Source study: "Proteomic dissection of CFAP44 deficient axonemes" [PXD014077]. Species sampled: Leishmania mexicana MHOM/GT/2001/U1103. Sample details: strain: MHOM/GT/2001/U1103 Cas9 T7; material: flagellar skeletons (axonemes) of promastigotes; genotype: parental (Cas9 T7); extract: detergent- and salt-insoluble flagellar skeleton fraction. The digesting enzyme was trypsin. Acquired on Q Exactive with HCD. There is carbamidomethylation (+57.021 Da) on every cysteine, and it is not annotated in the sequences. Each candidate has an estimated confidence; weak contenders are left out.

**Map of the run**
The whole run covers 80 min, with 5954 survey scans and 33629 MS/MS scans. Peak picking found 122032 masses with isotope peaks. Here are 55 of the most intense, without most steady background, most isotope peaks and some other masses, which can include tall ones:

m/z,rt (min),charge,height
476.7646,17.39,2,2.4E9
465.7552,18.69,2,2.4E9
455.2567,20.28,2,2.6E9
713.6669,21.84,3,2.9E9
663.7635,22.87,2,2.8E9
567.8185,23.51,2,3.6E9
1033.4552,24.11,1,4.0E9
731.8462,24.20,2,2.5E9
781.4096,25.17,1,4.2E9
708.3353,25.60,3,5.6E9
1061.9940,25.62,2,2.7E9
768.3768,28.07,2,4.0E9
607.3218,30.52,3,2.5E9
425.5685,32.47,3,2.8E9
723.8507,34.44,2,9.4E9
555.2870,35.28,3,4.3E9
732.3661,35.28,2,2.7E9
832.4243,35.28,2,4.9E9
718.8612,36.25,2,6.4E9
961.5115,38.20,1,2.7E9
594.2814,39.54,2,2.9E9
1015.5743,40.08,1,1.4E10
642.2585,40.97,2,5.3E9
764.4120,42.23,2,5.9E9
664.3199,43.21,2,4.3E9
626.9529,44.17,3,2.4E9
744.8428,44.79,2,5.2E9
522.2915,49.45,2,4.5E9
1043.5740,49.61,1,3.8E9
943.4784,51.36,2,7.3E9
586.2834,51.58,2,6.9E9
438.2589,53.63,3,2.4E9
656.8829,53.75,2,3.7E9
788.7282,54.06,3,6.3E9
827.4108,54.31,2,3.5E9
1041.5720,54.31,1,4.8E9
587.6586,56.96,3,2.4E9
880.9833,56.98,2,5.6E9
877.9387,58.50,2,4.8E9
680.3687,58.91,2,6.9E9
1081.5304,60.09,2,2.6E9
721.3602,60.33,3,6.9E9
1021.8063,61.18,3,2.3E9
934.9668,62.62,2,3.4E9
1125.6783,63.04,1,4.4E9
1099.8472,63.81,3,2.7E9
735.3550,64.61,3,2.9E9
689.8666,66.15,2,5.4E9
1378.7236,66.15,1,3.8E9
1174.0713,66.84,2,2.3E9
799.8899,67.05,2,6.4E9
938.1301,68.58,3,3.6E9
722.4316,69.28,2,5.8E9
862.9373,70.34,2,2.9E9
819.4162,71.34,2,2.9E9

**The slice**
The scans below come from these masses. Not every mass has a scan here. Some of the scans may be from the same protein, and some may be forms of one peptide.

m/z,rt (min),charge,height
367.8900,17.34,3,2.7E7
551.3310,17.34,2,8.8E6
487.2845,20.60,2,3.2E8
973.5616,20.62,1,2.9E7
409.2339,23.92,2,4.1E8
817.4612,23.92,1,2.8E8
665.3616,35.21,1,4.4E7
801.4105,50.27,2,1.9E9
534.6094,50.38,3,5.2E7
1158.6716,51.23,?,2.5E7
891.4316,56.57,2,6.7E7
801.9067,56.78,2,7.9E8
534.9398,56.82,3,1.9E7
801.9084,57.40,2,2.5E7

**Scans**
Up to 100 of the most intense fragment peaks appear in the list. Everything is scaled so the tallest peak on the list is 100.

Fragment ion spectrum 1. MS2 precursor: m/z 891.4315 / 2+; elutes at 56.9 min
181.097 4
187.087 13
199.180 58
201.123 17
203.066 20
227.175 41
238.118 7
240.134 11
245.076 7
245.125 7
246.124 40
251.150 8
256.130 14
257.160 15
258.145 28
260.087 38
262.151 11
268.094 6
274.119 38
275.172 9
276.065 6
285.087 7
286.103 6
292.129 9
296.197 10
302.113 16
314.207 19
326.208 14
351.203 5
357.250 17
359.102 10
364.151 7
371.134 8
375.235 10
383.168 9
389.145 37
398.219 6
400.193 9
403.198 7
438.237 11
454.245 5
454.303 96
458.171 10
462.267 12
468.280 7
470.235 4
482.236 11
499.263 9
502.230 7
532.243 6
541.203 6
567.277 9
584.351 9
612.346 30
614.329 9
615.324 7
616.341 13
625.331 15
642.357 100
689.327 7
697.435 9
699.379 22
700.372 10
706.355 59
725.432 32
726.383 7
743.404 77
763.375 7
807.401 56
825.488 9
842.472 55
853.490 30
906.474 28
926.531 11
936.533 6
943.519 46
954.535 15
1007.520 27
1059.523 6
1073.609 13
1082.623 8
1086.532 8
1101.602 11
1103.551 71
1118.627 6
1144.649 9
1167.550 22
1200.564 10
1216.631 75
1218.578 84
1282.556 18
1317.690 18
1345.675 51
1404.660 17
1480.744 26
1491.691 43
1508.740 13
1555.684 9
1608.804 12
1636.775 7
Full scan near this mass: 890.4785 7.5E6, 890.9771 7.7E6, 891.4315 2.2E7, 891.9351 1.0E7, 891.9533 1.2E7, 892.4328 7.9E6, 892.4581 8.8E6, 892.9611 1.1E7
Candidate peptides: {"ILSWDCTVTPM[Oxidation]SLSR": "high, 99%"}
From: Flagellar attachment zone protein 1 conserved domain-containing protein (LMXM_26_1960, E9AYH6)
Ions assigned:
262.15	y2
375.24	y3
462.27	y4
706.36	y6
807.40	y7
906.47	y8
1007.52	y9
1167.55	y10
1555.68	y13
227.18	b2
314.21	b3
245.13	y2-17
642.36	y6-64
689.33	y6-17
743.40	y7-64
842.47	y8-64
943.52	y9-64
1103.55	y10-64
1218.58	y11-64
1404.66	y12-64
1491.69	y13-64
296.20	b3-18
199.18	a2

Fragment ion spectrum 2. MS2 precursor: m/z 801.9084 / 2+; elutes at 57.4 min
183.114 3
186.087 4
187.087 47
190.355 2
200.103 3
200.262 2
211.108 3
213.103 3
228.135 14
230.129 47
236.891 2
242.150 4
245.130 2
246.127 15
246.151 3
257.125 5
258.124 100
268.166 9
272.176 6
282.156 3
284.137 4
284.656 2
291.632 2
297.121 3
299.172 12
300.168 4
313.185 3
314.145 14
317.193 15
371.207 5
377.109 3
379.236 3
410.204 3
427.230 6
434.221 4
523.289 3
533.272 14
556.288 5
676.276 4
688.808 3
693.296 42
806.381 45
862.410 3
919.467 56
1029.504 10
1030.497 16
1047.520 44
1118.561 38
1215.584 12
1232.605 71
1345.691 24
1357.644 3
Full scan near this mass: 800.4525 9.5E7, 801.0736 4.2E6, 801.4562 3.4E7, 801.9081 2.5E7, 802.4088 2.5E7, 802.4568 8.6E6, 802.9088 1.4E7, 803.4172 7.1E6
Candidate peptides: {"AWINAQLICSEAAR": "high, 99%"}
From: Flagellar attachment zone protein 1 conserved domain-containing protein (LMXM_26_1960, E9AYH6)
Ions assigned:
317.19	y3
533.27	y5
693.30	y6
806.38	y7
919.47	y8
1047.52	y9
1118.56	y10
1232.61	y11
1345.69	y12
258.12	b2
371.21	b3
556.29	b5
1357.64	b12
300.17	y3-17
676.28	y6-17
1029.50	y9-18
1030.50	y9-17
1215.58	y11-17
230.13	a2
186.09	int. NA
200.10	int. AQ
228.14	int. IN
242.15	int. QL
299.17	int. INA
313.19	int. AQL
314.15	int. NAQ
377.11	int. CSE
427.23	int. INAQ

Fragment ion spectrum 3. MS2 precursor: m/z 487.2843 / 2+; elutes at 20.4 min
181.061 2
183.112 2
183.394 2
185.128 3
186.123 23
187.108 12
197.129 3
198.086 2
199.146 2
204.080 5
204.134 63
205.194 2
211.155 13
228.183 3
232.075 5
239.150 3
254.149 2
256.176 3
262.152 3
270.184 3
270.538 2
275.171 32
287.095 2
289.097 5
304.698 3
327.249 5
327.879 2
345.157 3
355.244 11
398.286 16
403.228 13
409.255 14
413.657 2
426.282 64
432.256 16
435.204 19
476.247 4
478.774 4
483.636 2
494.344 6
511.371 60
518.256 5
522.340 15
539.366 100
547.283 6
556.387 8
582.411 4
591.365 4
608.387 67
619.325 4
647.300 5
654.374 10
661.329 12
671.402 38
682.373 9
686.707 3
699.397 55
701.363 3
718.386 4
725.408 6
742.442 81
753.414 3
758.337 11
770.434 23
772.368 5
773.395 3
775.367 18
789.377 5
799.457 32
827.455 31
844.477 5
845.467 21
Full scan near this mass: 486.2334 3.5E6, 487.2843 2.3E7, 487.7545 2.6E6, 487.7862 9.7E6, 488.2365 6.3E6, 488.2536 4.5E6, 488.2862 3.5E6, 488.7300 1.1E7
Candidate peptides: {"RVVALCAGK": "high, 99%"}
From: Flagellar attachment zone protein 1 conserved domain-containing protein (LMXM_26_1960, E9AYH6)
Ions assigned:
204.13	y2
275.17	y3
435.20	y4
619.33	y6
718.39	y7
256.18	b2
355.24	b3
426.28	b4
539.37	b5
270.18	b5^2+
699.40	b6
770.43	b7
827.46	b8
186.12	y2-18
187.11	y2-17
701.36	y7-17
239.15	b2-17
409.26	b4-17
522.34	b5-17
682.37	b6-17
753.41	b7-17
228.18	a2
327.25	a3
398.29	a4
511.37	a5
671.40	a6
742.44	a7
799.46	a8
478.77	p-17^2+
185.13	int. AL
199.15	int. VV
204.08	int. CA-28
232.08	int. CA
289.10	int. CAG
345.16	int. ALC

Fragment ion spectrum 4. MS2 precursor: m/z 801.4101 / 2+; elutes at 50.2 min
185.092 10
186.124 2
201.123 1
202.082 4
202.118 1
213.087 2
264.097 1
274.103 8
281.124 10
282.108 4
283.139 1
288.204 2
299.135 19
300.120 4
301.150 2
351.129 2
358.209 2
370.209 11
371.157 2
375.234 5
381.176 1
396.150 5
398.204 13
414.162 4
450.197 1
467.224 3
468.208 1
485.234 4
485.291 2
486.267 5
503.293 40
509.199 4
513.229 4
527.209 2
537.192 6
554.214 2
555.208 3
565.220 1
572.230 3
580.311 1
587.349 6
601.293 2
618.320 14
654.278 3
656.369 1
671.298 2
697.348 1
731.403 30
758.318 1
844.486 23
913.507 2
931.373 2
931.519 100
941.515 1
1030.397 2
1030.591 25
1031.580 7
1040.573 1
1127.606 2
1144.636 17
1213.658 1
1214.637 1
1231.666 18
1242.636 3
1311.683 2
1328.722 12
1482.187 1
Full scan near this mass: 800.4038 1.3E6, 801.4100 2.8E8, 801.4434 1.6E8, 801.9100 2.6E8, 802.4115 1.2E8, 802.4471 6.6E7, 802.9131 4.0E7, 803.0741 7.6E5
Candidate peptides: {"SADPSNVSILDQSLR": "high, 99%"}
From: Flagellar attachment zone protein 1 conserved domain-containing protein (LMXM_26_1960, E9AYH6)
Ions assigned:
288.20	y2
375.23	y3
503.29	y4
618.32	y5
731.40	y6
844.49	y7
931.52	y8
1030.59	y9
1144.64	y10
1231.67	y11
1328.72	y12
274.10	b3
371.16	b4
572.23	b6
671.30	b7
358.21	y3-17
486.27	y4-17
601.29	y5-17
913.51	y8-18
1127.61	y10-17
1213.66	y11-18
1214.64	y11-17
1311.68	y12-17
554.21	b6-18
555.21	b6-17
654.28	b7-17
185.09	int. PS
201.12	int. SI
202.08	int. SN
213.09	int. DP
281.12	int. PSN-18
282.11	int. DPS-18
283.14	int. SNV-18
299.14	int. PSN
300.12	int. DPS
301.15	int. SNV
398.20	int. PSNV
414.16	int. DPSN
485.23	int. PSNVS

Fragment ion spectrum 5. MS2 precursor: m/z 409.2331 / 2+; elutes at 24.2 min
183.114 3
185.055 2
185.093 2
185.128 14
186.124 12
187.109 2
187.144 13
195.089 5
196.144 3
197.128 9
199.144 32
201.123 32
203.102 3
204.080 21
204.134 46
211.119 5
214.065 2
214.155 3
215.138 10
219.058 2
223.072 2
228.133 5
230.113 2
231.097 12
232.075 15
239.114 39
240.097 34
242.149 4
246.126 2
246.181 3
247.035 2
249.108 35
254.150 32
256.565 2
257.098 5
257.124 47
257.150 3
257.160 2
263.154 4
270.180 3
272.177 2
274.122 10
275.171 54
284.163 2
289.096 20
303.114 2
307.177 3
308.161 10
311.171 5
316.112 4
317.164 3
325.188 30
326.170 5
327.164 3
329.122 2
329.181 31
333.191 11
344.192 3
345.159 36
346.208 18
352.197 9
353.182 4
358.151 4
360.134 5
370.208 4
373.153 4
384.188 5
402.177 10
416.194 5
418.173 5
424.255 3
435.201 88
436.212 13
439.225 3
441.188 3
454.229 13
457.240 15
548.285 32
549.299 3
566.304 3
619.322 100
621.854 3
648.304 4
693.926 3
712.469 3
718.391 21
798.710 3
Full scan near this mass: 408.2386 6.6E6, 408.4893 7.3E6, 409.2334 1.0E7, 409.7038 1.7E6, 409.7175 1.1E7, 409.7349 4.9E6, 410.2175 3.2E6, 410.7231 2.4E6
Compared with scan 3, this peptide measures about 156.10 Da lighter. The peaks in common include scan 3's y2, y3, y4, y6 and y7. Moved by the same mass: scan 3's b3 to 199.14 (b2 here), b4 to 270.18 (b3 here).
Candidate peptides: {"VVALCAGK": "high, 99%"}
From: Flagellar attachment zone protein 1 conserved domain-containing protein (LMXM_26_1960, E9AYH6)
Ions assigned:
204.13	y2
275.17	y3
435.20	y4
548.29	y5
619.32	y6
718.39	y7
199.14	b2
270.18	b3
186.12	y2-18
187.11	y2-17
257.16	y3-18
418.17	y4-17
289.10	int. CAG
345.16	int. ALC
402.18	int. LCAG
416.19	int. ALCA

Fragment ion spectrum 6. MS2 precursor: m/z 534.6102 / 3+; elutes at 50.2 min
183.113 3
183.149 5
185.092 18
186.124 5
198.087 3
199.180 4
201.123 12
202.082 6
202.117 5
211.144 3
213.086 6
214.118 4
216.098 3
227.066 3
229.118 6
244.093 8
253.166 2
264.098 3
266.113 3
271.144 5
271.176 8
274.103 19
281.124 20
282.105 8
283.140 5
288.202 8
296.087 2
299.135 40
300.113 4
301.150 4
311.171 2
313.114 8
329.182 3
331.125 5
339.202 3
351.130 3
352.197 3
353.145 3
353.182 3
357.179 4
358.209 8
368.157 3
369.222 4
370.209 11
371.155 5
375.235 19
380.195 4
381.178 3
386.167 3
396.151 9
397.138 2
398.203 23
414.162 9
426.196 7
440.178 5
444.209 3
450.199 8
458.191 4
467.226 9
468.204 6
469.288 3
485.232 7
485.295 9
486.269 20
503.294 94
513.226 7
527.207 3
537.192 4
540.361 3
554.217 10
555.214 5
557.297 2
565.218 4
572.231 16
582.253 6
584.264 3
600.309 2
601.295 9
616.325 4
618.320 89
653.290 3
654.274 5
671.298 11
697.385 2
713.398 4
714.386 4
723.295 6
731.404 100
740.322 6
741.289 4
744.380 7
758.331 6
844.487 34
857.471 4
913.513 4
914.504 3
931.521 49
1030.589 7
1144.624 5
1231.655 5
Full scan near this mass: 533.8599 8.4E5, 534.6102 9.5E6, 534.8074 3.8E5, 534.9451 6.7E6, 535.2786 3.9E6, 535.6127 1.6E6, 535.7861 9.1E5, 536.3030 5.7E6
The same neutral mass as scan 4, in a different charge state and at about the same time. Shared peaks include scan 4's y4, y5, y6, y7, y8, y9, y10 and y11.
Candidate peptides: {"SADPSNVSILDQSLR": "high, 99%"}
From: Flagellar attachment zone protein 1 conserved domain-containing protein (LMXM_26_1960, E9AYH6)
Ions assigned:
288.20	y2
375.24	y3
503.29	y4
618.32	y5
731.40	y6
844.49	y7
931.52	y8
1030.59	y9
1144.62	y10
1231.66	y11
274.10	b3
371.16	b4
458.19	b5
572.23	b6
671.30	b7
758.33	b8
271.18	y2-17
358.21	y3-17
486.27	y4-17
600.31	y5-18
601.30	y5-17
301.15	y5-17^2+
713.40	y6-18
913.51	y8-18
353.15	b4-18
440.18	b5-18
554.22	b6-18
653.29	b7-18
654.27	b7-17
740.32	b8-18
183.11	int. SI-18
185.09	int. PS
186.12	int. NV-28
198.09	int. QS-18
201.12	int. SI
202.08	int. SN
213.09	int. DP
214.12	int. NV
216.10	int. QS
229.12	int. LD
244.09	int. DQ
281.12	int. PSN-18
299.14	int. PSN
311.17	int. QSL-18
313.11	int. DQS-18
329.18	int. QSL
331.13	int. DQS
357.18	int. LDQ
398.20	int. PSNV
414.16	int. DPSN
444.21	int. LDQS
485.23	int. PSNVS

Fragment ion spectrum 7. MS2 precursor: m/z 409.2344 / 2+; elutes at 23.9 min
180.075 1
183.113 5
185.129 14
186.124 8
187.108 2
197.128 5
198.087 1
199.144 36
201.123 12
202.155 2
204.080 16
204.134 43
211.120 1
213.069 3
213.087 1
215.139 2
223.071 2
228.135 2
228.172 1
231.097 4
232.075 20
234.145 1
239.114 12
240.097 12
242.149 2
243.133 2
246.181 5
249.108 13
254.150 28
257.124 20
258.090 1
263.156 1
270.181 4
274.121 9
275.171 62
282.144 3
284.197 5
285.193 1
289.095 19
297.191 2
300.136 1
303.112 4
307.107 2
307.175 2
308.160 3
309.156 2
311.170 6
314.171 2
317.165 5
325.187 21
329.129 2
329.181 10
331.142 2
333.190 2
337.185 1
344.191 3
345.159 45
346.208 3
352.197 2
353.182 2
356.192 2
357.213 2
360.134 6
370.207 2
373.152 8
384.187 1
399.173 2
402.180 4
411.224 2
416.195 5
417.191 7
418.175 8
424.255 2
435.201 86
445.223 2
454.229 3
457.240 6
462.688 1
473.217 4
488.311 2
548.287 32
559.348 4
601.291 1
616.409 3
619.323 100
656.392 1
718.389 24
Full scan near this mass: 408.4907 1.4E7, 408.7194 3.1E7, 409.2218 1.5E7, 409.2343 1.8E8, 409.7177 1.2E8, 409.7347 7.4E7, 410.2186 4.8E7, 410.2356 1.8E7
The same precursor as scan 5 and at about the same time. The peaks in common include scan 5's b2, b3, y2, y3, y4, y5, y6 and y7.
Candidate peptides: {"VVALCAGK": "high, 99%"}
From: Flagellar attachment zone protein 1 conserved domain-containing protein (LMXM_26_1960, E9AYH6)
Ions assigned:
204.13	y2
275.17	y3
435.20	y4
548.29	y5
619.32	y6
718.39	y7
199.14	b2
270.18	b3
186.12	y2-18
187.11	y2-17
417.19	y4-18
418.18	y4-17
185.13	int. AL
204.08	int. CA-28
232.08	int. CA
274.12	int. LC
284.20	int. VAL
289.10	int. CAG
345.16	int. ALC
402.18	int. LCAG
416.20	int. ALCA

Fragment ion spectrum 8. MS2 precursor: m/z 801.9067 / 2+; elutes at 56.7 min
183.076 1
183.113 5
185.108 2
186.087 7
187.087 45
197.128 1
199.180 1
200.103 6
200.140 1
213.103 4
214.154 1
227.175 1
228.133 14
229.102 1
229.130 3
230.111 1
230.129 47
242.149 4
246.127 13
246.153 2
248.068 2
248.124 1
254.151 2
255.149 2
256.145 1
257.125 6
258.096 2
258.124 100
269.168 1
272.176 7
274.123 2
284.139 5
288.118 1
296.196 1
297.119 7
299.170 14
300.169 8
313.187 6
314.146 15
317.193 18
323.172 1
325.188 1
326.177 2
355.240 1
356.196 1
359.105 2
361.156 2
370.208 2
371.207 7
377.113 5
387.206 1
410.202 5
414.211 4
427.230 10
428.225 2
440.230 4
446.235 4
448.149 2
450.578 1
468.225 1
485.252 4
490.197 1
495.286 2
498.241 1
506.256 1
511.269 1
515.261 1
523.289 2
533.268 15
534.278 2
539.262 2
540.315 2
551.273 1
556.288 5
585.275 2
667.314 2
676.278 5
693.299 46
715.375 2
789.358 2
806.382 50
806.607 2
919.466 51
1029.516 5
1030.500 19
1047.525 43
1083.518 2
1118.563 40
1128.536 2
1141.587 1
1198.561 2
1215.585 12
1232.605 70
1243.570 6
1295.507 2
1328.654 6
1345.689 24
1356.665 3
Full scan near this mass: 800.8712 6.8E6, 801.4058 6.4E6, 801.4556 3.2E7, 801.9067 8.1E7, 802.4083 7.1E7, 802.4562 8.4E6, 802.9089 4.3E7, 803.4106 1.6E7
The same precursor as scan 2. Shared peaks include that scan's y5, y6, y7, y8, y9, y10, y11 and y12.
Candidate peptides: {"AWINAQLICSEAAR": "high, 99%"}
From: Flagellar attachment zone protein 1 conserved domain-containing protein (LMXM_26_1960, E9AYH6)
Ions assigned:
246.15	y2
317.19	y3
446.24	y4
533.27	y5
693.30	y6
806.38	y7
919.47	y8
1047.53	y9
1118.56	y10
1232.61	y11
1345.69	y12
258.12	b2
371.21	b3
485.25	b4
556.29	b5
229.13	y2-17
300.17	y3-17
428.23	y4-18
515.26	y5-18
676.28	y6-17
789.36	y7-17
1029.52	y9-18
1030.50	y9-17
551.27	y10-17^2+
1215.59	y11-17
1328.65	y12-17
468.23	b4-17
539.26	b5-17
667.31	b6-17
230.13	a2
186.09	int. NA
199.18	int. LI-28
200.10	int. AQ
200.14	int. IN-28
214.15	int. QL-28
227.18	int. LI
228.13	int. IN
242.15	int. QL
246.13	int. IC-28
248.07	int. CS
274.12	int. IC
288.12	int. SEA
299.17	int. INA
313.19	int. AQL
314.15	int. NAQ
359.11	int. CSE-18
361.16	int. ICS
377.11	int. CSE
387.21	int. LIC
414.21	int. WIN
427.23	int. INAQ
448.15	int. CSEA
490.20	int. ICSE

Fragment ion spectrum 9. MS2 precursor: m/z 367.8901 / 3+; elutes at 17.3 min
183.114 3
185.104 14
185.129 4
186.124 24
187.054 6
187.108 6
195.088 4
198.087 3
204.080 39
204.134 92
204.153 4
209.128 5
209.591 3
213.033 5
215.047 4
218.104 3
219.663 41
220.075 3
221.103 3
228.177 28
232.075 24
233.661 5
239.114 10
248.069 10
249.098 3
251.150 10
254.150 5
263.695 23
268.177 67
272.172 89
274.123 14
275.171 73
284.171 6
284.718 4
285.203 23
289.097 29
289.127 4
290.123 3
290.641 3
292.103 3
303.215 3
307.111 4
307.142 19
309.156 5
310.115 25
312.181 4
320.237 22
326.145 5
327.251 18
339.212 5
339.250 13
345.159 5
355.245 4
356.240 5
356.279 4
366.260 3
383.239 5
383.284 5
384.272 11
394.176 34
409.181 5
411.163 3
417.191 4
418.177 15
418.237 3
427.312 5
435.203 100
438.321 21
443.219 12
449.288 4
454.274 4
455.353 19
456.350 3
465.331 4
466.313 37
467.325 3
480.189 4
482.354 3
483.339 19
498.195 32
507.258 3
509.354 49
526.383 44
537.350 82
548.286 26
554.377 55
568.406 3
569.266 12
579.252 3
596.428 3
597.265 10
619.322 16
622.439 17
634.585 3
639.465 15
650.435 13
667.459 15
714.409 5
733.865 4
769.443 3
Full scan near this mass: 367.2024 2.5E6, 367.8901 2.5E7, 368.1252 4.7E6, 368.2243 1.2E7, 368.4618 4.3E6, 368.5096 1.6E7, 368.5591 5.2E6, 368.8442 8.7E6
Relative to scan 3, the neutral mass is about 128.09 Da heavier. Recurring here: scan 3's y2, y3, y4 and y6. Moved by the same mass: scan 3's b2 to 384.27 (b3 here), b3 to 483.34 (b4 here), b4 to 554.38 (b5 here), b5 to 667.46 (b6 here).
Candidate peptides: {"KRVVALCAGK": "high, 99%"}
From: Flagellar attachment zone protein 1 conserved domain-containing protein (LMXM_26_1960, E9AYH6)
Ions assigned:
204.13	y2
275.17	y3
435.20	y4
218.10	y4^2+
548.29	y5
619.32	y6
285.20	b2
384.27	b3
483.34	b4
554.38	b5
667.46	b6
186.12	y2-18
187.11	y2-17
417.19	y4-18
418.18	y4-17
209.59	y4-17^2+
268.18	b2-17
366.26	b3-18
465.33	b4-18
466.31	b4-17
233.66	b4-17^2+
537.35	b5-17
650.44	b6-17
356.28	a3
526.38	a5
639.47	a6
185.13	int. AL
204.08	int. CA-28
232.08	int. CA
274.12	int. LC
289.10	int. CAG
345.16	int. ALC
355.25	int. RVV
Probable co-eluting peptide: STHGDVLSCK (3+), giving y2 307.14, b3 326.15, y3 394.18, b5 498.20, y4 507.26, b6 597.27

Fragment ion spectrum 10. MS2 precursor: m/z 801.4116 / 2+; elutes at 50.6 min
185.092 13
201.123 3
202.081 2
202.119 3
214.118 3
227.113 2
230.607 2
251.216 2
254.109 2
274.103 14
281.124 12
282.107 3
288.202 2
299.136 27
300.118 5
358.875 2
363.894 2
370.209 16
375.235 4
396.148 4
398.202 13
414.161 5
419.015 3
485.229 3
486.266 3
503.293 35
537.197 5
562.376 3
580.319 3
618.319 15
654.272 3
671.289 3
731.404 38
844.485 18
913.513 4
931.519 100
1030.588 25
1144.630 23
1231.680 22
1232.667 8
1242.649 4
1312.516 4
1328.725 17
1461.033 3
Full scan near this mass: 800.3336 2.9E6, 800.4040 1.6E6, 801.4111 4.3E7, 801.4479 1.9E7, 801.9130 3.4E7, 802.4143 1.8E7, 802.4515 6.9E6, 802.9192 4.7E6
The same neutral mass as scan 6, at another charge and at about the same time. The peaks in common include scan 6's y3, y4, y5, y6, y7, y8, y9 and y10.
Candidate peptides: {"SADPSNVSILDQSLR": "high, 99%"}
From: Flagellar attachment zone protein 1 conserved domain-containing protein (LMXM_26_1960, E9AYH6)
Ions assigned:
288.20	y2
375.24	y3
503.29	y4
618.32	y5
731.40	y6
844.49	y7
931.52	y8
1030.59	y9
1144.63	y10
1328.73	y12
274.10	b3
486.27	y4-17
913.51	y8-18
654.27	b7-17
185.09	int. PS
201.12	int. SI
202.08	int. SN
214.12	int. NV
281.12	int. PSN-18
282.11	int. DPS-18
299.14	int. PSN
300.12	int. DPS
398.20	int. PSNV
414.16	int. DPSN

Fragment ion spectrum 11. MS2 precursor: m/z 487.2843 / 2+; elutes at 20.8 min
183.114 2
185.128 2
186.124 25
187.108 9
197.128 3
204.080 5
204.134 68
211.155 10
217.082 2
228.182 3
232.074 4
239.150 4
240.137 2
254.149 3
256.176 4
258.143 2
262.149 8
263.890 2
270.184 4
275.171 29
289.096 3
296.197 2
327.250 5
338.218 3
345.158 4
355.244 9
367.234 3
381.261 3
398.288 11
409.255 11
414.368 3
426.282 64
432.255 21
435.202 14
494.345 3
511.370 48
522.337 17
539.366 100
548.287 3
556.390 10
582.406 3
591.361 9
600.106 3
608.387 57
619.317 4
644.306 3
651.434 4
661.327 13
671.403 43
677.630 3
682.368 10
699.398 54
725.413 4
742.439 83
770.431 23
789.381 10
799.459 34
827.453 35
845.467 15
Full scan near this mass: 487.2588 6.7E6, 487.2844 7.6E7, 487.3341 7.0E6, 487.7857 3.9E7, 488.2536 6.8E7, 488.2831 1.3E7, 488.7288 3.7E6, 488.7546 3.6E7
The same precursor as scan 3 and at about the same time. Shared peaks include that scan's b5^2+, b6, b7, b8, y2, y3, y4 and y6.
Candidate peptides: {"RVVALCAGK": "high, 99%"}
From: Flagellar attachment zone protein 1 conserved domain-containing protein (LMXM_26_1960, E9AYH6)
Ions assigned:
204.13	y2
275.17	y3
435.20	y4
548.29	y5
619.32	y6
256.18	b2
355.24	b3
426.28	b4
539.37	b5
270.18	b5^2+
699.40	b6
770.43	b7
827.45	b8
186.12	y2-18
187.11	y2-17
258.14	y3-17
239.15	b2-17
338.22	b3-17
409.26	b4-17
522.34	b5-17
682.37	b6-17
228.18	a2
327.25	a3
398.29	a4
511.37	a5
671.40	a6
742.44	a7
799.46	a8
185.13	int. AL
204.08	int. CA-28
232.07	int. CA
289.10	int. CAG
345.16	int. ALC

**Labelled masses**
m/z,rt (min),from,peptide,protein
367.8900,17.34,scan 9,KRVVALCAGK,Flagellar attachment zone protein 1 conserved domain-containing protein (E9AYH6)
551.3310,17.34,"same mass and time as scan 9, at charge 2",KRVVALCAGK,Flagellar attachment zone protein 1 conserved domain-containing protein (E9AYH6)
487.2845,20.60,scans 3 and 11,RVVALCAGK,Flagellar attachment zone protein 1 conserved domain-containing protein (E9AYH6)
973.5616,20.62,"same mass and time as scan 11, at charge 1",RVVALCAGK,Flagellar attachment zone protein 1 conserved domain-containing protein (E9AYH6)
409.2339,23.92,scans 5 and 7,VVALCAGK,Flagellar attachment zone protein 1 conserved domain-containing protein (E9AYH6)
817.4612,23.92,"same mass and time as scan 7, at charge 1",VVALCAGK,Flagellar attachment zone protein 1 conserved domain-containing protein (E9AYH6)
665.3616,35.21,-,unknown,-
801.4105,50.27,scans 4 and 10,SADPSNVSILDQSLR,Flagellar attachment zone protein 1 conserved domain-containing protein (E9AYH6)
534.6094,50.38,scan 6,SADPSNVSILDQSLR,Flagellar attachment zone protein 1 conserved domain-containing protein (E9AYH6)
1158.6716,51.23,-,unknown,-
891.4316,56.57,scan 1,ILSWDCTVTPM[Oxidation]SLSR,Flagellar attachment zone protein 1 conserved domain-containing protein (E9AYH6)
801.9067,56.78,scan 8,AWINAQLICSEAAR,Flagellar attachment zone protein 1 conserved domain-containing protein (E9AYH6)
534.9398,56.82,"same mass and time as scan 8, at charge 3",AWINAQLICSEAAR,Flagellar attachment zone protein 1 conserved domain-containing protein (E9AYH6)
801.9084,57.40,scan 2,AWINAQLICSEAAR,Flagellar attachment zone protein 1 conserved domain-containing protein (E9AYH6)

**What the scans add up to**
- Scans 1, 2, 3, 4, 5, 6, 7, 8, 9, 10 and 11: 6 peptides of Flagellar attachment zone protein 1 conserved domain-containing protein (LMXM_26_1960, E9AYH6). These scans cover residues 215-229, 231-240 and 270-298 of its 801 residues.